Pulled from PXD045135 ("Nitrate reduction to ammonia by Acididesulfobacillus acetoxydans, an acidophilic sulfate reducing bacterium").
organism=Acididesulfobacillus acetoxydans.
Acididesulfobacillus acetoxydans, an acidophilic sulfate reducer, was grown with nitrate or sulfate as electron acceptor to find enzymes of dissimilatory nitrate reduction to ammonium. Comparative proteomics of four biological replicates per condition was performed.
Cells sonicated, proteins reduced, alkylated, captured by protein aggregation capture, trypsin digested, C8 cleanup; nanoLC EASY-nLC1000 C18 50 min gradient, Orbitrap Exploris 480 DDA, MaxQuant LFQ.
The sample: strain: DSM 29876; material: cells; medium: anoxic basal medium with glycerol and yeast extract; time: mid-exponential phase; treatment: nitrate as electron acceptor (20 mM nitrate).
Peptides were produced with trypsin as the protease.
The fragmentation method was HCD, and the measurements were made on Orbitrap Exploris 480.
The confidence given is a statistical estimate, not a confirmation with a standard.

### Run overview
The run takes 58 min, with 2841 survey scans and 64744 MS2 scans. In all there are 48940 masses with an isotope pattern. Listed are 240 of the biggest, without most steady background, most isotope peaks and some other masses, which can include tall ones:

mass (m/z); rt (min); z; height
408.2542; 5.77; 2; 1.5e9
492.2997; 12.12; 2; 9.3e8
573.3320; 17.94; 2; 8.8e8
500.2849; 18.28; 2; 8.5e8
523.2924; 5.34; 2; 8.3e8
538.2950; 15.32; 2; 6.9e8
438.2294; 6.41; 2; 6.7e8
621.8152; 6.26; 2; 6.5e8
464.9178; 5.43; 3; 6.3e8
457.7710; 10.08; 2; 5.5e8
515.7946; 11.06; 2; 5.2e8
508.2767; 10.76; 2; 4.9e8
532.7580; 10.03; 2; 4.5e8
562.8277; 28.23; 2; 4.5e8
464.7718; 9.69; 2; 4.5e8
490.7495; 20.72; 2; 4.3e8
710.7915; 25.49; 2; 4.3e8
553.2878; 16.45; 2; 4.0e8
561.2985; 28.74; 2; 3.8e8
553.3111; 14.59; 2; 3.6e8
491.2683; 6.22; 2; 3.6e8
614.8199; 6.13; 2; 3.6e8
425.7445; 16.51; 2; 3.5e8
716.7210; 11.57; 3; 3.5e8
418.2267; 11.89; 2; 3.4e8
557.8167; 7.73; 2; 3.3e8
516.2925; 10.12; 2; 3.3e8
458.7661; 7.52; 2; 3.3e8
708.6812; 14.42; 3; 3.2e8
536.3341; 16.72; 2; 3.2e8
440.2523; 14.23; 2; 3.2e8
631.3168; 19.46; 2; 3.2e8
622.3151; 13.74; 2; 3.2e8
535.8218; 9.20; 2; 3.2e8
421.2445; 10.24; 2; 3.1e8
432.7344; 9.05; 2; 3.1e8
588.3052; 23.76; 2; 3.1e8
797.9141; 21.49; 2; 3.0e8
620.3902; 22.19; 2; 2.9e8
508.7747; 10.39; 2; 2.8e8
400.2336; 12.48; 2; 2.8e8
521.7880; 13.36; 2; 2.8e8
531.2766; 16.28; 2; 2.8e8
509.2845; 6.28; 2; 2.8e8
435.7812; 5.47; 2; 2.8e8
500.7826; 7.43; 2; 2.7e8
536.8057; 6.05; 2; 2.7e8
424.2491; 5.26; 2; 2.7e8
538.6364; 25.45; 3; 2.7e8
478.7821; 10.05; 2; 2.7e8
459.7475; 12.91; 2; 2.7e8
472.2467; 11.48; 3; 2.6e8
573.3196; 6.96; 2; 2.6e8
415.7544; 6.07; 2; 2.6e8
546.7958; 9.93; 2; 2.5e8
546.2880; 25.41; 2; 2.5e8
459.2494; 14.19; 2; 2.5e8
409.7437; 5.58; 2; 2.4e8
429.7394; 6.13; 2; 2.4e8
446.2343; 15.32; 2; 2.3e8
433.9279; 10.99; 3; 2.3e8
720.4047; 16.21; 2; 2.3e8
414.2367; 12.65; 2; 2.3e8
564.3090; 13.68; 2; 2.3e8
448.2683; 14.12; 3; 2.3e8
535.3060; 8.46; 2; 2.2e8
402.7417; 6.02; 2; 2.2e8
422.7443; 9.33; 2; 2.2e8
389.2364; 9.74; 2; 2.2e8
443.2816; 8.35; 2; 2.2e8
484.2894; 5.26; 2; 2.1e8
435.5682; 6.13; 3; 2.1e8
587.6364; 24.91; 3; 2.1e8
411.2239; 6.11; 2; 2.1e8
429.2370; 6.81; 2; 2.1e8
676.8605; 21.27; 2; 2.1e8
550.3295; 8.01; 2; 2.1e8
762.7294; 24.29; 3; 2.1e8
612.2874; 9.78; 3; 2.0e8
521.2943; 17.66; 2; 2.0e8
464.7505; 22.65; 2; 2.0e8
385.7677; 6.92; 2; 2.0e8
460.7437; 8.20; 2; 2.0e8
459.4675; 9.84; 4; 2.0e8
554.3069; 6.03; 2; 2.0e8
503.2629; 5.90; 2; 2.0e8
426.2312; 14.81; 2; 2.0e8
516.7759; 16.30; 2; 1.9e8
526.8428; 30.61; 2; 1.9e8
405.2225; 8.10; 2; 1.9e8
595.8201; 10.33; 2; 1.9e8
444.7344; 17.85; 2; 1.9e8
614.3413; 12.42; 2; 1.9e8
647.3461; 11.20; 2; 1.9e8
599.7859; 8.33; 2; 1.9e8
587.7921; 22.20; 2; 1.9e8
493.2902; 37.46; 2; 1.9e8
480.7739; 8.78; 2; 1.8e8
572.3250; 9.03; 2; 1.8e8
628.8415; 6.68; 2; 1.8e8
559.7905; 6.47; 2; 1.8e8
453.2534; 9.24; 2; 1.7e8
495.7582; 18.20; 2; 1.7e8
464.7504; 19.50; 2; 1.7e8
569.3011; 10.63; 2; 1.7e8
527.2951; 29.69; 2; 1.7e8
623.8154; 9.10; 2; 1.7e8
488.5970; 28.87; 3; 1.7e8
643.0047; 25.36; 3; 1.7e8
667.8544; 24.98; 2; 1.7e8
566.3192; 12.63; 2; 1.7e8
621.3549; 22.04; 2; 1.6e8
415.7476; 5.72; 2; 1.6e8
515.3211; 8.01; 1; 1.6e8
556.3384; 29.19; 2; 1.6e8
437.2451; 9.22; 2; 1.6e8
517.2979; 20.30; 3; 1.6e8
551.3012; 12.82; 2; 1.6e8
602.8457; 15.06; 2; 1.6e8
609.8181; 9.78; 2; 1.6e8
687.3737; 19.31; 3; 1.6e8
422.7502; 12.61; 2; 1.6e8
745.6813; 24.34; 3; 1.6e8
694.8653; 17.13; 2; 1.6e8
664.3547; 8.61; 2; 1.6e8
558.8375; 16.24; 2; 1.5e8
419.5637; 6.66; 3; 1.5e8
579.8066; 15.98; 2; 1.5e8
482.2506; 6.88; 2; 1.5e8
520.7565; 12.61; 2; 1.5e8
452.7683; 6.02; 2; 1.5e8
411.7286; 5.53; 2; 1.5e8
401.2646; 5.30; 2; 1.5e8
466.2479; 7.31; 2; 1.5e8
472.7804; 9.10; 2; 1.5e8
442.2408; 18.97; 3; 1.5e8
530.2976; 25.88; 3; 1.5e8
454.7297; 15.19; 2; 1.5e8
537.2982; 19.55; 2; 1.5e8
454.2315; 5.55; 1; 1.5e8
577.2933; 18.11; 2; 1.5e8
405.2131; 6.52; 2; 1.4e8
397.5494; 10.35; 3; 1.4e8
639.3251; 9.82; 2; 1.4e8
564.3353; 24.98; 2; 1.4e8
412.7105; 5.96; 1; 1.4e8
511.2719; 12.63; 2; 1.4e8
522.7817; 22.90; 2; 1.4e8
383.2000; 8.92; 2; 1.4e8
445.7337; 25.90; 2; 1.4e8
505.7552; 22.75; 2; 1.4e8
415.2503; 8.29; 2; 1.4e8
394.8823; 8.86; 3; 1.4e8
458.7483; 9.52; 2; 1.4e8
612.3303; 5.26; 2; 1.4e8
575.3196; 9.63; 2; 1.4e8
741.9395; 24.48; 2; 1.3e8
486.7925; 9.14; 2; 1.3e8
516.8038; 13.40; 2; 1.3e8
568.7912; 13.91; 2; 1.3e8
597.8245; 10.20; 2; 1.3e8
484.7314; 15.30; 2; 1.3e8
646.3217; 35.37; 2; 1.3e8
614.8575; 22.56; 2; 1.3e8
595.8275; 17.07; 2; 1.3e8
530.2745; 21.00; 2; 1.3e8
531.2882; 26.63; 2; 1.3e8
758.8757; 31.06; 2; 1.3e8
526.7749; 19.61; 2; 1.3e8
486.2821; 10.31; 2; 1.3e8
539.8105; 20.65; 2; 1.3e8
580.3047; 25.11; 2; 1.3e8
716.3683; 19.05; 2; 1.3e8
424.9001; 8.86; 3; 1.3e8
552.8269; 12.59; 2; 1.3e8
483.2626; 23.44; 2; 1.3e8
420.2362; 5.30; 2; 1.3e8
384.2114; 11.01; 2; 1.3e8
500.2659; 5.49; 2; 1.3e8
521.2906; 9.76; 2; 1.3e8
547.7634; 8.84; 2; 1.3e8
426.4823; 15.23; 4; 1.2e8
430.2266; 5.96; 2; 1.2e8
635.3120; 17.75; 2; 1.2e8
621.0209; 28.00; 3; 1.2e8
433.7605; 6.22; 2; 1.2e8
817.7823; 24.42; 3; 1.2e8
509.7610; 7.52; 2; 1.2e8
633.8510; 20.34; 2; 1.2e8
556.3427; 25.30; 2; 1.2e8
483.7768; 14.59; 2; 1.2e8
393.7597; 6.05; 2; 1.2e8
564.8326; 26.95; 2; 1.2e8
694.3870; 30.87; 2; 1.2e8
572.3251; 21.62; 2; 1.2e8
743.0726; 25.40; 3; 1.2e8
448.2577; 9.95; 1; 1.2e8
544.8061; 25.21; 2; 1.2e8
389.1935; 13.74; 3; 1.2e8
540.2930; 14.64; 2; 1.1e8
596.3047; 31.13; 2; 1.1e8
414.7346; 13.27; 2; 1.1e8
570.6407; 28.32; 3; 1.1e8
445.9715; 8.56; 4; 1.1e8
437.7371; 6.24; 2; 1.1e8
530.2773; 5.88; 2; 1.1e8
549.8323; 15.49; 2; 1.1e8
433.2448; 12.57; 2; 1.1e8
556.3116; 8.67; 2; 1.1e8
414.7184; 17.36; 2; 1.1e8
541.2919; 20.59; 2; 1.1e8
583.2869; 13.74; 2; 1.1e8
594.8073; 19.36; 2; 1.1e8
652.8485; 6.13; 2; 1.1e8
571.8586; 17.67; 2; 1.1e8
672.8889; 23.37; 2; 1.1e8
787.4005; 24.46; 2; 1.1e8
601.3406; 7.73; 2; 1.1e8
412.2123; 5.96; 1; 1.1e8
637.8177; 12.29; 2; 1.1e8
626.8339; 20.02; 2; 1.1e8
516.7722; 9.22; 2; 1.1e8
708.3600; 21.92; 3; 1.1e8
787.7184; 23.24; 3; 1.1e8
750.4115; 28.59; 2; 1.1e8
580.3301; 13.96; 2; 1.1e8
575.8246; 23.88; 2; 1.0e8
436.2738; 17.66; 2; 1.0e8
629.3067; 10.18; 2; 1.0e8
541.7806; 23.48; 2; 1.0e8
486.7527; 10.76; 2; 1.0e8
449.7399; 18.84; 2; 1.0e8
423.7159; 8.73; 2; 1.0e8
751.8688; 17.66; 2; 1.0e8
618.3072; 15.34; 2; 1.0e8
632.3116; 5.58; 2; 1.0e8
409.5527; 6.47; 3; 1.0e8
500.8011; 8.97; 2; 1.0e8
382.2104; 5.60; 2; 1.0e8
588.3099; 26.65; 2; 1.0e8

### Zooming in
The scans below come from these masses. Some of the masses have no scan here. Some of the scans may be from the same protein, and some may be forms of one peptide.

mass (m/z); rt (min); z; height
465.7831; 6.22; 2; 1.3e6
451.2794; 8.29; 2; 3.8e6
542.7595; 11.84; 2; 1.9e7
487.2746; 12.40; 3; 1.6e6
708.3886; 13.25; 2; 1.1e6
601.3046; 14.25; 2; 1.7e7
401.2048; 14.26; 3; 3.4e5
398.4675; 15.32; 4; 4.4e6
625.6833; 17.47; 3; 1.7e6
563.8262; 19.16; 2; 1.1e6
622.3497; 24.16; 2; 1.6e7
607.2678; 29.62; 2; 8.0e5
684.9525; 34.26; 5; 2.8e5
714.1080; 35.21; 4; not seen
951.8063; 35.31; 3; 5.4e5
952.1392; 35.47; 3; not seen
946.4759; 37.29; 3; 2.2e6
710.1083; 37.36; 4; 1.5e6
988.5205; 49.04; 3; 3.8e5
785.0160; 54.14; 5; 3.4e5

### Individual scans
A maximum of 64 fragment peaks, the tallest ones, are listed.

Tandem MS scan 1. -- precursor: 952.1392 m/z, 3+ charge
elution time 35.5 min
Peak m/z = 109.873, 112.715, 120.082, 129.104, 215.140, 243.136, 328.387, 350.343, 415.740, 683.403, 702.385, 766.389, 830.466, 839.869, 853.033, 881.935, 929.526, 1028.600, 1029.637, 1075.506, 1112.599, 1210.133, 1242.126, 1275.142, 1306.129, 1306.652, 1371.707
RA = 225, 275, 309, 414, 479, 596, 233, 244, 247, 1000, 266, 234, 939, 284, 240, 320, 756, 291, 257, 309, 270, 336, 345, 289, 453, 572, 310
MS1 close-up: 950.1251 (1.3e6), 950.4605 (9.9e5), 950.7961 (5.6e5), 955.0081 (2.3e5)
Labelled peaks:
683.403	y5
830.466	y6 +F
415.740	y6^2
929.526	y7 +V
1028.600	y8 +V
1306.129	y21^2
243.136	b2 +IE
839.869	b14^2
129.104	y1-18
215.140	a2
120.082	immonium F
Top hit: IEESDM[+15.9949]YLRPDPDTFVVFPWRPK picked at isotope +1
Probability correct: 35%

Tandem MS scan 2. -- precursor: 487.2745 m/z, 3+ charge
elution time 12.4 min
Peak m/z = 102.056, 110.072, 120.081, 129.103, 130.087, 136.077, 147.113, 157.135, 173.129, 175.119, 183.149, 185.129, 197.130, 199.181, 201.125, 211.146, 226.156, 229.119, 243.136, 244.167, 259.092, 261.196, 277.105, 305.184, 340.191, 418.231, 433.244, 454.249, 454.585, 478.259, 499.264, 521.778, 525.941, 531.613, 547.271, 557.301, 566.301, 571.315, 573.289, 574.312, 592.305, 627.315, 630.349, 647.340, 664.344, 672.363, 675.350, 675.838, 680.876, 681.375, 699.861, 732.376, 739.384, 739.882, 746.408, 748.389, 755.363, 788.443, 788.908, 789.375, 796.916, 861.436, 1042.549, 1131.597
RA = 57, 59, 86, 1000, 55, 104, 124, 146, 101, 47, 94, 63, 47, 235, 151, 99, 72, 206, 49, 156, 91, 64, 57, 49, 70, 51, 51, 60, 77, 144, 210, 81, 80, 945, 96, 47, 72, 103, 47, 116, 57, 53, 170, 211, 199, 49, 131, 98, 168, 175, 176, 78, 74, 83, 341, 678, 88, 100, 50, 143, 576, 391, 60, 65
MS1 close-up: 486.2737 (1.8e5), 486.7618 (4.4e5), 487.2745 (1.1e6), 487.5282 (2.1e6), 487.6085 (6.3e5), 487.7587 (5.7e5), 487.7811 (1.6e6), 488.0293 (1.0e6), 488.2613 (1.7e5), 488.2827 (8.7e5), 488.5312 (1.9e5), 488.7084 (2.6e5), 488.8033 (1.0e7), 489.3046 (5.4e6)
Labelled peaks:
147.113	y1 +K
418.231	y4 +AAE
547.271	y5 +E
788.443	y7 +LK
1131.597	y10 +EDV
566.301	y10^2
630.349	y11^2 +K
680.876	y12^2 +T
454.249	y12^3
201.125	b2 +VT
573.289	b5 +KED
672.363	b6 +V
129.103	y1-18
130.087	y1-17
173.129	a2
102.056	immonium E
454.585	y12^3 13C
681.375	y12^2 13C
Top hit: VTKEDVLKEAAEK
Probability correct: 90%

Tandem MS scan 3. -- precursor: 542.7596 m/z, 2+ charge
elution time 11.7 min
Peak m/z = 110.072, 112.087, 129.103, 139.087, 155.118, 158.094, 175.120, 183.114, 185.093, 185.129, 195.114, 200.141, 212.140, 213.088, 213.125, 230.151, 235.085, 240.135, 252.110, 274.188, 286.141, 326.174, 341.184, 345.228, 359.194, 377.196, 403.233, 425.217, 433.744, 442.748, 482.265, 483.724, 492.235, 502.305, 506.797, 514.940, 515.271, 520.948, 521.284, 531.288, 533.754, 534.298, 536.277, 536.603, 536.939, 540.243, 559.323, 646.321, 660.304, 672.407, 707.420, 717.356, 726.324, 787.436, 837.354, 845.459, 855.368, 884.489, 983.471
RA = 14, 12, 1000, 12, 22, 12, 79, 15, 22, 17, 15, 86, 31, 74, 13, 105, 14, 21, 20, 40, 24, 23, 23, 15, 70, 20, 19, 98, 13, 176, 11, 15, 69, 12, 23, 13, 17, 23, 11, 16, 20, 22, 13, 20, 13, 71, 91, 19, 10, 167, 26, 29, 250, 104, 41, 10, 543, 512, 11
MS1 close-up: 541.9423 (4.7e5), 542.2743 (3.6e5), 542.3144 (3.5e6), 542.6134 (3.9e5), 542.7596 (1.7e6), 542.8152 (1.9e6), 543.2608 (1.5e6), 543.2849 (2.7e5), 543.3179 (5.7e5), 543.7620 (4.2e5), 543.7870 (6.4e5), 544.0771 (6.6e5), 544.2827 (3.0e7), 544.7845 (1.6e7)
Labelled peaks:
175.120	y1 +R
425.217	y3 +SY
540.243	y4 +D
726.324	y5 +W
855.368	y6 +E
983.471	y7 +K
492.235	y7^2
230.151	b2 +TK
359.194	b3 +E
660.304	b5 +WD
158.094	y1-17
837.354	y6-18
483.724	y7-17^2
212.140	b2-18
213.125	b2-17
341.184	b3-18
533.754	prec-18^2
112.087	immonium R-17
Top hit: TKEWDSYR
Probability correct: 99%
Probably mixed in: AKPDLGVEVR, 2+, precursor 542.31. Ions: b2 200.141, y2 274.188, y3 403.233, y4 502.305, y5 559.323, y6 672.407, y7 787.436, y8 884.489

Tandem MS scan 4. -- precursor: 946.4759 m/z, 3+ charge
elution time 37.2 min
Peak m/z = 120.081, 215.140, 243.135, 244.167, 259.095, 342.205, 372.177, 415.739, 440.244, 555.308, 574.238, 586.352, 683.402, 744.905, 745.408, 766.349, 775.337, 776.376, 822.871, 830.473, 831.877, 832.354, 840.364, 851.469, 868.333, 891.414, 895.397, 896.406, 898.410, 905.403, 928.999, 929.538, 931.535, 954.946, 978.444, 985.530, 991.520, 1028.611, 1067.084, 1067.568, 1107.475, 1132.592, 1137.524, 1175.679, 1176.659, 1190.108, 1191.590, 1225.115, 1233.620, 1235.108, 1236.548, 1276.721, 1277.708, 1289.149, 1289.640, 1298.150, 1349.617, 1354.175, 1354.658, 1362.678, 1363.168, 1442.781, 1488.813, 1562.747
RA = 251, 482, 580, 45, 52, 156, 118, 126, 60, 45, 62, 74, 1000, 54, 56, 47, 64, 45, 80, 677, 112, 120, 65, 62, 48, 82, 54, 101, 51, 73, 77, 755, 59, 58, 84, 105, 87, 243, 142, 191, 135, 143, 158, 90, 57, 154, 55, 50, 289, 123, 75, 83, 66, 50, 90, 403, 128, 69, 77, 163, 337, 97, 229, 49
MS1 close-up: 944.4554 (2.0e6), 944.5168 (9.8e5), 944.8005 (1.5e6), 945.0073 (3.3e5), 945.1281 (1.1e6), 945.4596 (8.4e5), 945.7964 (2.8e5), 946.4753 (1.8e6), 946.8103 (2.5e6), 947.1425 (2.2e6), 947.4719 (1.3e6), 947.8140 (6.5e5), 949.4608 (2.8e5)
Labelled peaks:
244.167	y2 +PK
586.352	y4 +WR
683.402	y5 +P
342.205	y5^2
830.473	y6 +F
415.739	y6^2
929.538	y7 +V
1028.611	y8 +V
1175.679	y9 +F
1276.721	y10 +T
1488.813	y12 +PD
744.905	y12^2
928.999	y15^2 +RPD
985.530	y16^2 +L
1067.084	y17^2 +Y
1132.592	y18^2 +M
1190.108	y19^2 +D
1233.620	y20^2 +S
1298.150	y21^2 +E
1362.678	y22^2 +E
243.135	b2 +IE
372.177	b3 +E
574.238	b5 +SD
868.333	b7 +MY
1137.524	b9 +LR
1349.617	b11 +PD
831.877	b14^2 +PDT
905.403	b15^2 +F
954.946	b16^2 +V
1225.115	y20-17^2
1289.149	y21-18^2
1289.640	y21-17^2
1354.175	y22-17^2
822.871	b14-18^2
896.406	b15-18^2
215.140	a2
259.095	internal EE
440.244	internal PWR
120.081	immonium F
745.408	y12^2 13C
1363.168	y22^2 13C
Top hit: IEESDMYLRPDPDTFVVFPWRPK
Probability correct: 99%

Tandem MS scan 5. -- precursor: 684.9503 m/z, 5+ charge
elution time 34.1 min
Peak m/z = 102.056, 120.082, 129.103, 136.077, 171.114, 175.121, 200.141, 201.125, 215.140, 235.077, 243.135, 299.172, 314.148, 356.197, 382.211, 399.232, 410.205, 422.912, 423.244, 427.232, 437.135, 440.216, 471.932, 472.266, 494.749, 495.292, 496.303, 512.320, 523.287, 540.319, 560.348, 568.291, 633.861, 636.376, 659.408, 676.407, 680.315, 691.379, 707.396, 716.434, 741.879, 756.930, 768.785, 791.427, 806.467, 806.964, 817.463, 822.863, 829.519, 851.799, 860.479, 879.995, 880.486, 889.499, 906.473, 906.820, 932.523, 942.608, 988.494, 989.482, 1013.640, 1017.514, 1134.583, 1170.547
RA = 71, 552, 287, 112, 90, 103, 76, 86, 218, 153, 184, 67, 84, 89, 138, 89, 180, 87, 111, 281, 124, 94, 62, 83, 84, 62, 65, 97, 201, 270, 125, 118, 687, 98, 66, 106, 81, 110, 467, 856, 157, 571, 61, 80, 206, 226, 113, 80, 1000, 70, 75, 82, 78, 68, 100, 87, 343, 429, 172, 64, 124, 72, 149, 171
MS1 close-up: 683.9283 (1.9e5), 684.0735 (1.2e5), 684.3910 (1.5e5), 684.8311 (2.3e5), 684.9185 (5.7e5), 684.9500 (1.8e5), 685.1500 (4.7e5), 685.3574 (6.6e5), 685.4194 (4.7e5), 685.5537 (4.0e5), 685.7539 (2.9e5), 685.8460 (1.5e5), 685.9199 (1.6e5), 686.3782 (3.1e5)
Compared with scan 4, this peptide measures about 583.31 Da heavier. Shared peaks include that scan's b2. Shifted by that mass, divided by the ion's charge: scan 4's y5^2 to 633.861 (y11^2 here), y6^2 to 707.396 (y12^2 here).
Labelled peaks:
175.121	y1 +R
633.861	y11^2
422.912	y11^3
707.396	y12^2 +F
471.932	y12^3
756.930	y13^2 +V
806.467	y14^2 +V
879.995	y15^2 +F
691.379	y18^3 +PDT
851.799	y22^3
243.135	b2 +IE
399.232	y4-17
822.863	b14-18^2
215.140	a2
299.172	internal GAVA
102.056	immonium E
120.082	immonium F
136.077	immonium Y
423.244	y11^3 13C
472.266	y12^3 13C
806.964	y14^2 13C
Top hit: IEESDMYLRPDPDTFVVFPWRPKEGAVAR
Probability correct: 90%
Probably mixed in: LGANAILGVSLAAAK, 2+, precursor 684.91. Ions: b2 171.114, b4 356.197, b5 427.232, b6 540.319, y6 560.348, y8 716.434, y9 829.519, y10 942.608, y11 1013.640

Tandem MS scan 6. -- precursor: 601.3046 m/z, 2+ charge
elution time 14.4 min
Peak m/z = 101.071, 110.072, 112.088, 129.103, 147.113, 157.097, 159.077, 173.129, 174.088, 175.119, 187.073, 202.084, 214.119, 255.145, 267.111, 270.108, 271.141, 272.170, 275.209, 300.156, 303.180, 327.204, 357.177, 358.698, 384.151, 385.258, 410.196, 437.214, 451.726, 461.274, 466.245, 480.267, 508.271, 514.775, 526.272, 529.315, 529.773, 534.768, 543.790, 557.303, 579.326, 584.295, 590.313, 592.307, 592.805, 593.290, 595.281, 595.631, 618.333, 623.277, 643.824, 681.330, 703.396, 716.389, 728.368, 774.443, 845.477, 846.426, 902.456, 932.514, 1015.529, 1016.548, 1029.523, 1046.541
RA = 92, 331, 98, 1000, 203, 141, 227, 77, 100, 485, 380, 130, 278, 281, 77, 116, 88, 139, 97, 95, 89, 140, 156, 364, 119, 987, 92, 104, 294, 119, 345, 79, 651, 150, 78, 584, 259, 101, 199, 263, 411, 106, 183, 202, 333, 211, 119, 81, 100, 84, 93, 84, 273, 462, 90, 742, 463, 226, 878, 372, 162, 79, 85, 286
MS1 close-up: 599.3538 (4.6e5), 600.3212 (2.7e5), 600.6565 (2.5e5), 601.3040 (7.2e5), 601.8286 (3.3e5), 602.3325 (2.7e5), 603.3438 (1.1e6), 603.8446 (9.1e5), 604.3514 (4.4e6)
Labelled peaks:
175.119	y1 +R
303.180	y2 +Q
466.245	y3 +Y
579.326	y4 +I
716.389	y5 +H
358.698	y5^2
902.456	y7 +GE
451.726	y7^2
1015.529	y8 +L
508.271	y8^2
543.790	y9^2 +A
187.073	b2 +DA
300.156	b3 +L
357.177	b4 +G
623.277	b6 +EH
159.077	a2
595.281	a6
592.307	prec-18^2
437.214	internal LGEH
101.071	immonium Q
110.072	immonium H
112.088	immonium R-17
Top hit: DALGEHIYQR
Probability correct: 99%
Probably mixed in: GVNSAALENTVK, 2+, precursor 601.83. Ions: y1 147.113, b2 157.097, b3 271.141, y4 461.274, y5 590.313, y6 703.396, y7 774.443, y8 845.477

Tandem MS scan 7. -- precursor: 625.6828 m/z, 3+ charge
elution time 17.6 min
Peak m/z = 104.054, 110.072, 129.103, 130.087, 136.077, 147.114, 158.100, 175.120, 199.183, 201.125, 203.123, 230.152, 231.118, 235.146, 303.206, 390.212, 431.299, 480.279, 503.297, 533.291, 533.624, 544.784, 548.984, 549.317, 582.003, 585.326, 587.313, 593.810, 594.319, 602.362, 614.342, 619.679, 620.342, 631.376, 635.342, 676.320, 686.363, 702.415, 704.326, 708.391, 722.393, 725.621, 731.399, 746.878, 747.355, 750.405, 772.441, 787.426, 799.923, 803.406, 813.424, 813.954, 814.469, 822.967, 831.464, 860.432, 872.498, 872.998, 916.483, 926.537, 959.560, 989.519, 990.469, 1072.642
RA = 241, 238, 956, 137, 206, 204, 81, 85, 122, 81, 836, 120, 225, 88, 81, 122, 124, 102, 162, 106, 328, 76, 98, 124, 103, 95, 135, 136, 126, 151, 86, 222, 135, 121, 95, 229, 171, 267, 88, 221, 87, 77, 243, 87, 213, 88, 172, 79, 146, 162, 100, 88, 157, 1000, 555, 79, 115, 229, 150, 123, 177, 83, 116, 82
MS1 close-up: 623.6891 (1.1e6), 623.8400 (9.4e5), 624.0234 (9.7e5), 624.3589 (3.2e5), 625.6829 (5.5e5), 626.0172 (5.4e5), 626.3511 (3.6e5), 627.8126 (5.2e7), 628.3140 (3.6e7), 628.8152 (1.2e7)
Labelled peaks:
147.114	y1 +K
303.206	y3 +GV
431.299	y4 +K
631.376	y6 +AE
702.415	y7 +A
831.464	y8 +E
959.560	y9 +K
480.279	y9^2
1072.642	y10 +L
708.391	y13^2 +EDV
772.441	y14^2 +K
822.967	y15^2 +T
872.498	y16^2 +V
582.003	y16^3
231.118	b2 +MV
704.326	b6
803.406	b7 +V
916.483	b8 +L
587.313	b10^2 +KE
129.103	y1-18
130.087	y1-17
614.342	y6-17
813.954	y15-18^2
203.123	a2
619.679	prec-18^3
201.125	internal VT
230.152	internal TK
104.054	immonium M
872.998	y16^2 13C
Top hit: MVTKEDVLKEAAEKGVK
Probability correct: 99%

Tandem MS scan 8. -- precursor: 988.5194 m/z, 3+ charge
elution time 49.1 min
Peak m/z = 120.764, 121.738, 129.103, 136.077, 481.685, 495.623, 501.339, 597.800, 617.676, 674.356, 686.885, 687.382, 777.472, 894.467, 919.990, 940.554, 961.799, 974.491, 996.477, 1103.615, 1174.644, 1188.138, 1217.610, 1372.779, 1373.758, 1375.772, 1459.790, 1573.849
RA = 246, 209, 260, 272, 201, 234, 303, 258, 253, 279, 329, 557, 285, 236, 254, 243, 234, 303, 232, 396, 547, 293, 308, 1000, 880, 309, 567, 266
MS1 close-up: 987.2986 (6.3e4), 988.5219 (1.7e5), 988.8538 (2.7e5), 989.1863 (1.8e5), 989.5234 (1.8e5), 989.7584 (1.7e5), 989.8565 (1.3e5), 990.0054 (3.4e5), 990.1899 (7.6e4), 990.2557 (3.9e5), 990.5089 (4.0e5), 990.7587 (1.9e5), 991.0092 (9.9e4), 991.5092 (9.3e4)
Labelled peaks:
501.339	y5
777.472	y7 +YI
940.554	y8 +Y
1103.615	y9 +Y
1174.644	y10 +A
686.885	y12^2 +PT
1459.790	y13 +S
129.103	y1-18
136.077	immonium Y
Top hit: GKNAFYDAQGPLELSPTAYYYIAGLLK
Probability correct: 90%

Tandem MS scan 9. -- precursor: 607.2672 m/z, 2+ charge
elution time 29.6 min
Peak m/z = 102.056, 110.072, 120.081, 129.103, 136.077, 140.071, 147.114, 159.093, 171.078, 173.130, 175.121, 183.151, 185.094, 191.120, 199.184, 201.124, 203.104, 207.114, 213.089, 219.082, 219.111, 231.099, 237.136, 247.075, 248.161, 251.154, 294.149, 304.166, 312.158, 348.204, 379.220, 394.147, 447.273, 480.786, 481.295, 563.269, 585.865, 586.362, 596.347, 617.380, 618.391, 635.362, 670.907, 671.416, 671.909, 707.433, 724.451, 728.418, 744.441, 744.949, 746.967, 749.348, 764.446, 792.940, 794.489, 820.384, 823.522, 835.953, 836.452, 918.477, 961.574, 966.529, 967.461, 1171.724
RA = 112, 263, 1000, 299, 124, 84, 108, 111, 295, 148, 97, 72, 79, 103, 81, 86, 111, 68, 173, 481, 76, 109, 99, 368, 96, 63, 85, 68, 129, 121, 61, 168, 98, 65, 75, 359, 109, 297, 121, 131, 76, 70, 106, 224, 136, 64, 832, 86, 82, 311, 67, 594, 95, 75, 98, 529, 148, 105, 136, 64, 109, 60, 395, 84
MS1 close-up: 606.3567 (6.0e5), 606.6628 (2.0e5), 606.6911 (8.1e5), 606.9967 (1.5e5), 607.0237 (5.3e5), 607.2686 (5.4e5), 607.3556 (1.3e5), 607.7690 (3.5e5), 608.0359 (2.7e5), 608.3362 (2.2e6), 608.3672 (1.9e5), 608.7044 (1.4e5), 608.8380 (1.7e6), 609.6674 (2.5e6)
Labelled peaks:
147.114	y1 +K
248.161	y2 +T
563.269	y5 +GEE
749.348	y6 +W
820.384	y7 +A
967.461	y8 +F
247.075	b2 +DM
394.147	b3 +F
129.103	y1-18
219.082	a2
102.056	immonium E
120.081	immonium F
159.093	immonium W
Top hit: DMFAWGEETK
Probability correct: 99%

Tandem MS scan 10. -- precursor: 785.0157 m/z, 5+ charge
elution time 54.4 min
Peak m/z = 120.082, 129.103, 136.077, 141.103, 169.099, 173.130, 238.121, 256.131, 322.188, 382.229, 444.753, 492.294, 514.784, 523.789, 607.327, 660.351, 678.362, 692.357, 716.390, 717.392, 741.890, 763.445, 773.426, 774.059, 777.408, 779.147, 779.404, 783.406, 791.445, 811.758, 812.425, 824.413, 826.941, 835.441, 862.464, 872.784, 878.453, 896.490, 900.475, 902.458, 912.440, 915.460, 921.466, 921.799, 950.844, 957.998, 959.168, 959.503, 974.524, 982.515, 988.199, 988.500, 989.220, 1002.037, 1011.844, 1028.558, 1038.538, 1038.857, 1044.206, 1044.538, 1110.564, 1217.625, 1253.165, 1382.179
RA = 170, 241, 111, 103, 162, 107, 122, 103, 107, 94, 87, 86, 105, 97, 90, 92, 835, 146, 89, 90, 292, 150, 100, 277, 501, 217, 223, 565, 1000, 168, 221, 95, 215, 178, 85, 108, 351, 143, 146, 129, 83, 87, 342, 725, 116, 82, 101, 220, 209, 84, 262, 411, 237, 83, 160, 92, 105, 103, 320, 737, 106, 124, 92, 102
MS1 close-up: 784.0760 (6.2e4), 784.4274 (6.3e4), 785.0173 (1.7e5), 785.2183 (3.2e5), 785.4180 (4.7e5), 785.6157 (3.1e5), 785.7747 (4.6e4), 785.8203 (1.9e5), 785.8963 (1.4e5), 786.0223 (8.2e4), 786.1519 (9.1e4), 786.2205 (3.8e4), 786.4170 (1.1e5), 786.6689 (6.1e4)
Labelled peaks:
716.390	y5
902.458	y7 +GE
774.059	y20^3
811.758	y21^3 +L
835.441	y22^3 +A
878.453	y23^3 +E
921.466	y24^3 +E
959.168	y25^3 +L
1011.844	y27^3 +AS
1044.206	y28^3 +P
322.188	b3 +LAH
492.294	b5 +GI
607.327	b6 +D
678.362	b7 +A
791.445	b8 +L
444.753	b9^2 +P
523.789	b11^2 +AS
660.351	b7-18
773.426	b8-18
1028.558	b11-18
514.784	b11-18^2
238.121	internal PAS-18
256.131	internal PAS
136.077	immonium Y
921.799	y24^3 13C
959.503	y25^3 13C
1044.538	y28^3 13C
Top hit: LAHGIDALPASLEEALTELSKDSVMKDALGEHIYQR
Probability correct: 90%

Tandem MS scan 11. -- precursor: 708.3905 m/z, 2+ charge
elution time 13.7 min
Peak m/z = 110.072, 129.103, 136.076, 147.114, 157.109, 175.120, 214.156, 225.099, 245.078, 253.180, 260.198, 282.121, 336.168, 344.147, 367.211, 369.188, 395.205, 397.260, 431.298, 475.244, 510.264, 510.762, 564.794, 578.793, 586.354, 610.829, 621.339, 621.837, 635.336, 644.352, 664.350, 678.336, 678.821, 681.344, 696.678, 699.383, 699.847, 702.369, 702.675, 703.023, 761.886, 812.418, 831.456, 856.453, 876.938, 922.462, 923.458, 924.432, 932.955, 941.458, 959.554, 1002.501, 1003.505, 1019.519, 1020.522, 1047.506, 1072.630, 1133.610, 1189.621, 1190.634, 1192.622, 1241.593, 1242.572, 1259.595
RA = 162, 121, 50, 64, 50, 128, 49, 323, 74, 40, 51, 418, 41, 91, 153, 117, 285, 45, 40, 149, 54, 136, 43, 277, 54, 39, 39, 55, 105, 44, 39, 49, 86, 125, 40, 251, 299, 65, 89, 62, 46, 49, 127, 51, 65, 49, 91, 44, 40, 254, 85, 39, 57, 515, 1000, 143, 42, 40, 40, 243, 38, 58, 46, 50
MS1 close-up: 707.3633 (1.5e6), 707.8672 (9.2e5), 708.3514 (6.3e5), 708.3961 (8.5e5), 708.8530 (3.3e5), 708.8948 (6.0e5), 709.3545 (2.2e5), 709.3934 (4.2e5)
Relative to scan 7, the neutral mass is about 459.26 Da lighter. Shared peaks include scan 7's y1, y4, y8, y9 and y10. Moved by the same mass: that scan's b7 to 344.147 (b3 here).
Labelled peaks:
147.114	y1 +K
431.298	y4 +KGV
831.456	y8
959.554	y9 +K
1072.630	y10 +L
586.354	y11^2 +V
245.078	b2 +ED
344.147	b3 +V
856.453	b8
635.336	b12^2
129.103	y1-18
699.383	prec-18^2
Top hit: EDVLKEAAEKGVK
Probability correct: 90%
Probably mixed in: SHGLPPSVYETAR, 2+, precursor 707.37. Ions: y1 175.120, b2 225.099, b3 282.121, b4 395.205, y8 922.462, y9 1019.519, y11 1189.621

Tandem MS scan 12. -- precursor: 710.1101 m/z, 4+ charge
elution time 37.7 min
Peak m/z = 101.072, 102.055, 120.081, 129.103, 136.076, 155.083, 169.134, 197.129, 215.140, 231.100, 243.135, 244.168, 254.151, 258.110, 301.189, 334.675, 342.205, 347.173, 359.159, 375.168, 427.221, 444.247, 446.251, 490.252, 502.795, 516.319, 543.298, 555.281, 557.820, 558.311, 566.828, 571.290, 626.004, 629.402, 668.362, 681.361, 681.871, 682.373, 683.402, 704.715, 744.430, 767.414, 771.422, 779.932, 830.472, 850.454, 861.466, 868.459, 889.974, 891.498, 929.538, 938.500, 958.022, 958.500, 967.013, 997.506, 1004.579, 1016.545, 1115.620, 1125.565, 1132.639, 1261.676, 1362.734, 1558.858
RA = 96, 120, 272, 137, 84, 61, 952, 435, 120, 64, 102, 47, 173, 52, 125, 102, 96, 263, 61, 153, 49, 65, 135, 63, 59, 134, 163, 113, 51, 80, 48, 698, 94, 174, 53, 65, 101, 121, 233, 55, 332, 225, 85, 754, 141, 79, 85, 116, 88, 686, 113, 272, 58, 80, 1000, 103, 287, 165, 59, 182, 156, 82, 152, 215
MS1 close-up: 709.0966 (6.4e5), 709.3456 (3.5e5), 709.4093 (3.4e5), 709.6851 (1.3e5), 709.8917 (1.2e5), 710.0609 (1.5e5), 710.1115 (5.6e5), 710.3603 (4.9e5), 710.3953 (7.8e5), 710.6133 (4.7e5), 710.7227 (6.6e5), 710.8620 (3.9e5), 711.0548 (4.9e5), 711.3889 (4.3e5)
Same neutral mass as scan 4, at another charge and at about the same time. Recurring here: scan 4's b2, y2, y5, y5^2, y6 and y7.
Labelled peaks:
244.168	y2 +PK
683.402	y5 +PWR
342.205	y5^2
830.472	y6 +F
929.538	y7 +V
243.135	b2 +IE
129.103	y1-18
215.140	a2
102.055	immonium E
120.081	immonium F
136.076	immonium Y
Top hit: IEESDMYLRPDPDTFVVFPWRPK
Probability correct: 60%

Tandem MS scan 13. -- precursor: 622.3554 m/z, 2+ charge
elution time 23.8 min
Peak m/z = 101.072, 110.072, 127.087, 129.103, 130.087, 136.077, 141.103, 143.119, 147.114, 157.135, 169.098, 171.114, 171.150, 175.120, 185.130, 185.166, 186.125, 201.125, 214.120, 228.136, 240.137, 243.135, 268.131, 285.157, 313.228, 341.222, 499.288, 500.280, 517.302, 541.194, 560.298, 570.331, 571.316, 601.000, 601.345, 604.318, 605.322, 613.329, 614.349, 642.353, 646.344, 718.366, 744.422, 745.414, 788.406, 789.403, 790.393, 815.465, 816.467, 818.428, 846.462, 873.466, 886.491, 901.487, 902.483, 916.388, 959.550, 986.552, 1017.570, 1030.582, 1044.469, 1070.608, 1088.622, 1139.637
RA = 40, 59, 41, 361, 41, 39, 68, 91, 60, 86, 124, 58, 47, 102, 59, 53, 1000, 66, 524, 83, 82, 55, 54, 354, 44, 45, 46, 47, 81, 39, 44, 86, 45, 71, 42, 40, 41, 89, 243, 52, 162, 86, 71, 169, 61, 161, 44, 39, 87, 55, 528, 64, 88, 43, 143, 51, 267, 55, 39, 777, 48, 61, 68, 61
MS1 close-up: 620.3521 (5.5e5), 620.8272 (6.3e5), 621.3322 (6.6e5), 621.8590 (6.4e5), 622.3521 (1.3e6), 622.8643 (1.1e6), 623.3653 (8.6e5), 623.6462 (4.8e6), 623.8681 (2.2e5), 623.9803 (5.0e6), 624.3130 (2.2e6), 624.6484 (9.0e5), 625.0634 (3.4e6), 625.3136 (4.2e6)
Labelled peaks:
147.114	y1 +K
517.302	y4 +QLE
646.344	y5 +E
745.414	y6 +V
846.462	y7 +T
959.550	y8 +I
1030.582	y9 +A
214.120	b2 +NV
285.157	b3 +A
499.288	b5 +IT
129.103	y1-18
130.087	y1-17
268.131	b3-17
186.125	a2
157.135	internal AI-28
185.130	internal AI
201.125	internal TV
243.135	internal LE
101.072	immonium Q
Top hit: NVAITVEQLEK
Probability correct: 99%
Probably mixed in: GIGILASNGGNIR, 2+, precursor 621.36. Ions: b2 171.114, y1 175.120, b3 228.136, b4 341.222, y8 788.406, y9 901.487

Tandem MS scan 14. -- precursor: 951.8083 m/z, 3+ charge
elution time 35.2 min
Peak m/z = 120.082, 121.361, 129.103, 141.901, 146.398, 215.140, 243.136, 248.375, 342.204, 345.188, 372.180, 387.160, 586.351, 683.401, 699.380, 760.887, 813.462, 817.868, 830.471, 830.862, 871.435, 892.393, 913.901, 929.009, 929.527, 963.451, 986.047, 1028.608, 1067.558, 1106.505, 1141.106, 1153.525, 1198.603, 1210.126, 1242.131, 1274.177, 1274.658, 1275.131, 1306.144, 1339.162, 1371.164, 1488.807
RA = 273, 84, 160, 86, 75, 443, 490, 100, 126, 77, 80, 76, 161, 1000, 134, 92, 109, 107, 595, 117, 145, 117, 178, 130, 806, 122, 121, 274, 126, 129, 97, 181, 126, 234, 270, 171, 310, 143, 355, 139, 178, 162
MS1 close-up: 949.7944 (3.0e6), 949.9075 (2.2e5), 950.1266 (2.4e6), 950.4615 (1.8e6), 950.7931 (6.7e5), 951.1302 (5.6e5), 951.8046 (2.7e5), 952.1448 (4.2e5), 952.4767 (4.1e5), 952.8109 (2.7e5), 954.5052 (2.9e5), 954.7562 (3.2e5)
Relative to scan 4, the neutral mass is about 16.00 Da heavier. The peaks in common include that scan's b3, y4, y5, y5^2, y6, y8, y12 and y15^2. Shifted by that mass, divided by the ion's charge: that scan's b9 to 1153.525, y21^2 to 1306.144.
Labelled peaks:
586.351	y4
683.401	y5 +P
342.204	y5^2
830.471	y6 +F
1028.608	y8 +VV
1488.807	y12
929.009	y15^2 +RPD
1306.144	y21^2
243.136	b2 +IE
372.180	b3 +E
1153.525	b9
129.103	y1-18
830.862	b14-18^2
215.140	a2
120.082	immonium F
Top hit: IEESDM[+15.9949]YLRPDPDTFVVFPWRPK
Probability correct: 90%

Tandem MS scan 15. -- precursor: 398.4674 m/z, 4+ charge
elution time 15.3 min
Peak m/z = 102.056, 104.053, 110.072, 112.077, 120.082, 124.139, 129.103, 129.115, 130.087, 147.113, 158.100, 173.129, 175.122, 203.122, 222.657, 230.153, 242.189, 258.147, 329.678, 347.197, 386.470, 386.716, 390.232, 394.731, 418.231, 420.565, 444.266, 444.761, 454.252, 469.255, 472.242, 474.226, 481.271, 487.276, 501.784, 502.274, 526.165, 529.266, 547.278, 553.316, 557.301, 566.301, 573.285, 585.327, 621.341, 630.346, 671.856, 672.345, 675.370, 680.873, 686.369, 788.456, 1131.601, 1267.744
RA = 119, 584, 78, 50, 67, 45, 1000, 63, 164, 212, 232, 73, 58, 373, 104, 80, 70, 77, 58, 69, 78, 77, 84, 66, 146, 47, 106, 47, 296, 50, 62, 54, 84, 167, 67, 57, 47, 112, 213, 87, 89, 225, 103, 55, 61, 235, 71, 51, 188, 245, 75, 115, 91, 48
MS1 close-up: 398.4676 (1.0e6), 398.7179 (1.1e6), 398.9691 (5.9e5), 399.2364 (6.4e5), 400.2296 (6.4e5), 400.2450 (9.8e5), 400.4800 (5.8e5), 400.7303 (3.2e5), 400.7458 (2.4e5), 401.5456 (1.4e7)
Relative to scan 2, the neutral mass is about 131.04 Da heavier. Shared peaks include that scan's y4, y5, y7, y10, y10^2, y11^2, y12^2 and y12^3.
Labelled peaks:
147.113	y1 +K
347.197	y3 +AE
418.231	y4 +A
547.278	y5 +E
675.370	y6 +K
788.456	y7 +L
394.731	y7^2
444.266	y8^2 +V
501.784	y9^2 +D
1131.601	y10 +E
566.301	y10^2
630.346	y11^2 +K
420.565	y11^3
680.873	y12^2 +T
454.252	y12^3
487.276	y13^3 +V
129.103	y1-18
130.087	y1-17
258.147	y2-18
529.266	y5-18
329.678	y6-17^2
557.301	y10-18^2
621.341	y11-18^2
203.122	a2
230.153	internal TK
242.189	internal LK
472.242	internal KEDV
102.056	immonium E
104.053	immonium M
Top hit: MVTKEDVLKEAAEK
Probability correct: 99%

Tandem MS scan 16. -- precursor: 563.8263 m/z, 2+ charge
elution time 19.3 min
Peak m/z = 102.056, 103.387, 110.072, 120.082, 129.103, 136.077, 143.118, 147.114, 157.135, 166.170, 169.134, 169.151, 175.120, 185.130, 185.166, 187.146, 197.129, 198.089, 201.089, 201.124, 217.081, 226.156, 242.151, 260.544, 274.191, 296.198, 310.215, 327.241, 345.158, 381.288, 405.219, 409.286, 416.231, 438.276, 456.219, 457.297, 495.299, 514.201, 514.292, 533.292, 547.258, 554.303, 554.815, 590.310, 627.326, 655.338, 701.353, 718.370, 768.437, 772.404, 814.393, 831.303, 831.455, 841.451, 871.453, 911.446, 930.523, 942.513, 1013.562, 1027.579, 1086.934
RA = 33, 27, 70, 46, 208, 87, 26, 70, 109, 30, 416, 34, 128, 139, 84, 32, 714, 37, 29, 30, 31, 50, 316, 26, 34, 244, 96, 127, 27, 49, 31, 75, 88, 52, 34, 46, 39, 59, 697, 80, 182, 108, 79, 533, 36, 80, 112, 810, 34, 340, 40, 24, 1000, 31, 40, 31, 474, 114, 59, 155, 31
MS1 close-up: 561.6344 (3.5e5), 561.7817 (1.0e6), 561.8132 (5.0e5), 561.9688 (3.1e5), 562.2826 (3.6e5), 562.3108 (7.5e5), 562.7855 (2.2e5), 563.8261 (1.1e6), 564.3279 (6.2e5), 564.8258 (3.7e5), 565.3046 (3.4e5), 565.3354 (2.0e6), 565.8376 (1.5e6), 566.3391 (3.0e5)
Labelled peaks:
175.120	y1 +R
274.191	y2 +V
533.292	y5 +GMA
590.310	y6 +G
718.370	y7 +Q
831.455	y8 +I
416.231	y8^2
930.523	y9 +V
1027.579	y10 +P
514.292	y10^2
197.129	b2 +VP
296.198	b3 +V
409.286	b4 +I
169.134	a2
381.288	a4
242.151	internal IQ
310.215	internal PVI
438.276	internal PVIQ
495.299	internal PVIQG
Top hit: VPVIQGGMAVR
Probability correct: 99%

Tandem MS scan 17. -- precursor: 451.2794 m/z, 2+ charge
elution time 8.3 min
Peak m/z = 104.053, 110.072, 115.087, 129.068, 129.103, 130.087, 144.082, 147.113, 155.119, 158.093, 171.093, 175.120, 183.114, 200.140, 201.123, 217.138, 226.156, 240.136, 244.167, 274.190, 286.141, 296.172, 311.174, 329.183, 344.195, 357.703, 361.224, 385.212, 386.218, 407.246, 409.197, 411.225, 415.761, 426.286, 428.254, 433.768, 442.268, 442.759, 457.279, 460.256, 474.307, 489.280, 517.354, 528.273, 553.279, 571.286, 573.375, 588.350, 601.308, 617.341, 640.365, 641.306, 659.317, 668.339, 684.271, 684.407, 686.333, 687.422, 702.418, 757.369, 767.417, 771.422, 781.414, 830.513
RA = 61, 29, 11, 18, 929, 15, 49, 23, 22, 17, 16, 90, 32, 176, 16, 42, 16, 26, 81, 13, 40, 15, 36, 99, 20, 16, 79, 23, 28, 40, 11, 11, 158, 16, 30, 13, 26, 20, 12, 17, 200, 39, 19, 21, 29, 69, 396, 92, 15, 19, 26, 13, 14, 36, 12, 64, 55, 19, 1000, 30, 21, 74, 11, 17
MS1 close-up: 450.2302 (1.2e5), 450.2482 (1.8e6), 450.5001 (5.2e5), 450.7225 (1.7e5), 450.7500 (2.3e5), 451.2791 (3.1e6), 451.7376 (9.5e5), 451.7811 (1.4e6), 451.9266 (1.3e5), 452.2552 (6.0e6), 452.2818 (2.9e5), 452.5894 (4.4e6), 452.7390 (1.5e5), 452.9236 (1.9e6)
Labelled peaks:
175.120	y1 +R
274.190	y2 +V
361.224	y3 +S
474.307	y4 +L
573.375	y5 +V
702.418	y6 +E
830.513	y7 +K
415.761	y7^2
200.140	b2 +AK
329.183	b3 +E
428.254	b4 +V
158.093	y1-17
344.195	y3-17
457.279	y4-17
684.407	y6-18
407.246	y7-17^2
183.114	b2-17
311.174	b3-18
411.225	b4-17
442.268	prec-18^2
201.123	internal LS
Top hit: AKEVLSVR
Probability correct: 99%
Probably mixed in: EGRLDPVVGREK, 3+, precursor 452.25. Ions: y1 147.113, y4 489.280, b5 571.286, y5 588.350, b6 668.339, y6 687.422

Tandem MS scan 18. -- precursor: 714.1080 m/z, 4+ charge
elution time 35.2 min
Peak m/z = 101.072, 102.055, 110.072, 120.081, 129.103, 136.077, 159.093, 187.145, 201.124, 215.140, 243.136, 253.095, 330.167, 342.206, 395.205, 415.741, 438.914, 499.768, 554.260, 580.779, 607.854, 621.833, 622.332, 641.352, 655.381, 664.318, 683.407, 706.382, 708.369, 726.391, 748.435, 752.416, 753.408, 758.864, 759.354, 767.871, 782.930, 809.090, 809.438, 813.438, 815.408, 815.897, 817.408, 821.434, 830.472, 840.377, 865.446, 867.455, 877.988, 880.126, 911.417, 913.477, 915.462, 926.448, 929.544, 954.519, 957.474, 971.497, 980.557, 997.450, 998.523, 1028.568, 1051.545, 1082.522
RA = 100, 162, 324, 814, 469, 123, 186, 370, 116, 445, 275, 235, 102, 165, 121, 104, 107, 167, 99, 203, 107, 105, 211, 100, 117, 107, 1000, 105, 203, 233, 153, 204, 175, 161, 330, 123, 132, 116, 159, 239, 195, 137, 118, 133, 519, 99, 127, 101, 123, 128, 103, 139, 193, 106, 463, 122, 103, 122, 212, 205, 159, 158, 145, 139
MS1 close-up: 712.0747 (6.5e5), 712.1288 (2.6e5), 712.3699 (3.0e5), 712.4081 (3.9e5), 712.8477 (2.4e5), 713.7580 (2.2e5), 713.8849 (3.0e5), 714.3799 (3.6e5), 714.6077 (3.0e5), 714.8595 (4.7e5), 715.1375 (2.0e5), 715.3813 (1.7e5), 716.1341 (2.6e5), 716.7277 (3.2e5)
The same neutral mass as scan 14, at another charge and at about the same time. Recurring here: scan 14's b2, y5, y5^2 and y6.
Labelled peaks:
683.407	y5
342.206	y5^2
830.472	y6 +F
415.741	y6^2
929.544	y7 +V
243.136	b2 +IE
129.103	y1-18
215.140	a2
102.055	immonium E
120.081	immonium F
136.077	immonium Y
159.093	immonium W
Top hit: IEESDM[+15.9949]YLRPDPDTFVVFPWRPK
Probability correct: 60%

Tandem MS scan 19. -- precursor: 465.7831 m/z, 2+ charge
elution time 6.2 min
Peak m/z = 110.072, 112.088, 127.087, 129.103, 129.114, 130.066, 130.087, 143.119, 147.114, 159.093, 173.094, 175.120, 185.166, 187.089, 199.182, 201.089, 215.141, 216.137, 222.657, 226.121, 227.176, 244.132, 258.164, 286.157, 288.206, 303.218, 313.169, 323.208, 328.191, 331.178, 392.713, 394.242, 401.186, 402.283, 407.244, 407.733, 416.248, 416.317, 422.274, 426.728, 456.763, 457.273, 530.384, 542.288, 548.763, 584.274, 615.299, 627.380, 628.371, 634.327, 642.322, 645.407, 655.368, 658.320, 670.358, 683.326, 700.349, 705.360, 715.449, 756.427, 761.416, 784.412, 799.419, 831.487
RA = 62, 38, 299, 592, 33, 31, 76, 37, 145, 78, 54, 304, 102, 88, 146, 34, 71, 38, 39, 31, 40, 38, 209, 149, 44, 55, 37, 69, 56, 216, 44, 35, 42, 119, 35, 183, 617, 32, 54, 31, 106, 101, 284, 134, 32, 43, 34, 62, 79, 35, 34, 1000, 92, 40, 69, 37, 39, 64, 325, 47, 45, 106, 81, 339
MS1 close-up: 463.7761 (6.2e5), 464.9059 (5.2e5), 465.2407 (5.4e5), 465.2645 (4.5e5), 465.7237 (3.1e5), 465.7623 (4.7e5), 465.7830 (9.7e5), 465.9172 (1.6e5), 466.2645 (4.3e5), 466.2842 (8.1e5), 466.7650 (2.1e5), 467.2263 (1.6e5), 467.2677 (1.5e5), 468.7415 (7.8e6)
Labelled peaks:
175.120	y1 +R
303.218	y2 +K
402.283	y3 +V
530.384	y4 +K
645.407	y5 +D
323.208	y5^2
831.487	y6 +W
416.248	y6^2
286.157	b2 +VW
401.186	b3 +D
407.244	y6-18^2
407.733	y6-17^2
258.164	a2
457.273	prec-17^2
216.137	internal DK-28
244.132	internal DK
112.088	immonium R-17
129.114	immonium R
159.093	immonium W
Top hit: VWDKVKR
Probability correct: 99%

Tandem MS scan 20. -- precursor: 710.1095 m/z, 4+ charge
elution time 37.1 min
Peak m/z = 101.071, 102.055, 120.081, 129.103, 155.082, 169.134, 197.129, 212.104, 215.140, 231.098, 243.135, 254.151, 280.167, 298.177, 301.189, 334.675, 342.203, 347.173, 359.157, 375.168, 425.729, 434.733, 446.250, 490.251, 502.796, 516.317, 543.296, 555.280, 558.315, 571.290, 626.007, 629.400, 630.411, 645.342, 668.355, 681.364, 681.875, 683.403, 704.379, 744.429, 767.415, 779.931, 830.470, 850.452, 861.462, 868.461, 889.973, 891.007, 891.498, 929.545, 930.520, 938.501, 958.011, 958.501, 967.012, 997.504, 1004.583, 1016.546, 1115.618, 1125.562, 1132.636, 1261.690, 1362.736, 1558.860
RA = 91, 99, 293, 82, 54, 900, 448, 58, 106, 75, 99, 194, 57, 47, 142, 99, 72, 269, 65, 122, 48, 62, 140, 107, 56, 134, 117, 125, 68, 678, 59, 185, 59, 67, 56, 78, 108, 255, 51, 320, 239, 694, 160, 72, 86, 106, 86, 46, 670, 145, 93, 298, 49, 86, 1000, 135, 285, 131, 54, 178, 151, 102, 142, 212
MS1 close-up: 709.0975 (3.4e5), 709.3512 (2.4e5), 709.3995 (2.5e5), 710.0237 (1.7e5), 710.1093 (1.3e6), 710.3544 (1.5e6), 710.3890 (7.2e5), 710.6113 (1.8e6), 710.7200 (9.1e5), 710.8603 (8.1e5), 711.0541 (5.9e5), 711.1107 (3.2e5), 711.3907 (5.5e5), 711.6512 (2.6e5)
The same neutral mass as scan 4, in a different charge state and at about the same time. The peaks in common include that scan's b2, y5, y5^2, y6 and y7.
Labelled peaks:
683.403	y5
342.203	y5^2
830.470	y6 +F
929.545	y7 +V
243.135	b2 +IE
129.103	y1-18
215.140	a2
102.055	immonium E
120.081	immonium F
Top hit: IEESDMYLRPDPDTFVVFPWRPK
Probability correct: 60%

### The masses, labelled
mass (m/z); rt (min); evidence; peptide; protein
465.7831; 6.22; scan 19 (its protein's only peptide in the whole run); VWDKVKR; YopX protein (A0A8S0XAZ1) (rests on one peptide)
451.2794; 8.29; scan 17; AKEVLSVR; Probable nitronate monooxygenase (A0A8S0Y437)
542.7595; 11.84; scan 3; TKEWDSYR; Glutamine synthetase (A0A8S0VWU5)
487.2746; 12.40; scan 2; VTKEDVLKEAAEK; Glutamine synthetase (A0A8S0VWU5)
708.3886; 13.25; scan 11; EDVLKEAAEKGVK; Glutamine synthetase (A0A8S0VWU5)
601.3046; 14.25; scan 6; DALGEHIYQR; Glutamine synthetase (A0A8S0VWU5)
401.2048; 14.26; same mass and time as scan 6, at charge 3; DALGEHIYQR; Glutamine synthetase (A0A8S0VWU5)
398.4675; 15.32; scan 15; MVTKEDVLKEAAEK; Glutamine synthetase (A0A8S0VWU5)
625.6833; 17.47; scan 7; MVTKEDVLKEAAEKGVK; Glutamine synthetase (A0A8S0VWU5)
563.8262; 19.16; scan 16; VPVIQGGMAVR; Probable nitronate monooxygenase (A0A8S0Y437)
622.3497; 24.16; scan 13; NVAITVEQLEK; Glutamine synthetase (A0A8S0VWU5)
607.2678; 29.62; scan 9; DMFAWGEETK; Probable nitronate monooxygenase (A0A8S0Y437)
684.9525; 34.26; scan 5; IEESDMYLRPDPDTFVVFPWRPKEGAVAR; Glutamine synthetase (A0A8S0VWU5)
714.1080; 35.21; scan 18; IEESDM[+15.9949]YLRPDPDTFVVFPWRPK (uncertain); Glutamine synthetase (A0A8S0VWU5), if the peptide is right
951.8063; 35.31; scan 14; IEESDM[+15.9949]YLRPDPDTFVVFPWRPK; Glutamine synthetase (A0A8S0VWU5)
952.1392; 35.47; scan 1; IEESDM[+15.9949]YLRPDPDTFVVFPWRPK picked at isotope +1 (only a guess); Glutamine synthetase (A0A8S0VWU5), if the peptide is right
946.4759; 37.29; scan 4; IEESDMYLRPDPDTFVVFPWRPK; Glutamine synthetase (A0A8S0VWU5)
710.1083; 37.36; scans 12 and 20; IEESDMYLRPDPDTFVVFPWRPK (uncertain); Glutamine synthetase (A0A8S0VWU5), if the peptide is right
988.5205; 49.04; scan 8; GKNAFYDAQGPLELSPTAYYYIAGLLK; Glutamine synthetase (A0A8S0VWU5)
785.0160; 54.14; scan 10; LAHGIDALPASLEEALTELSKDSVMKDALGEHIYQR; Glutamine synthetase (A0A8S0VWU5)

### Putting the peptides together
- Scans 2, 3, 4, 5, 6, 7, 8, 10, 11, 13, 14 and 15: 11 peptides of Glutamine synthetase (DEACI_1897, A0A8S0VWU5). These scans cover residues 1-17, 32-42, 61-89, 251-277, 378-413 and 419-426 of its 441 residues. Scans 1, 12, 18 and 20 may belong here too.
- Scans 9, 16 and 17: 3 peptides of Probable nitronate monooxygenase (DEACI_0866, A0A8S0Y437). These scans cover residues 15-25, 104-113 and 294-301 of its 314 residues.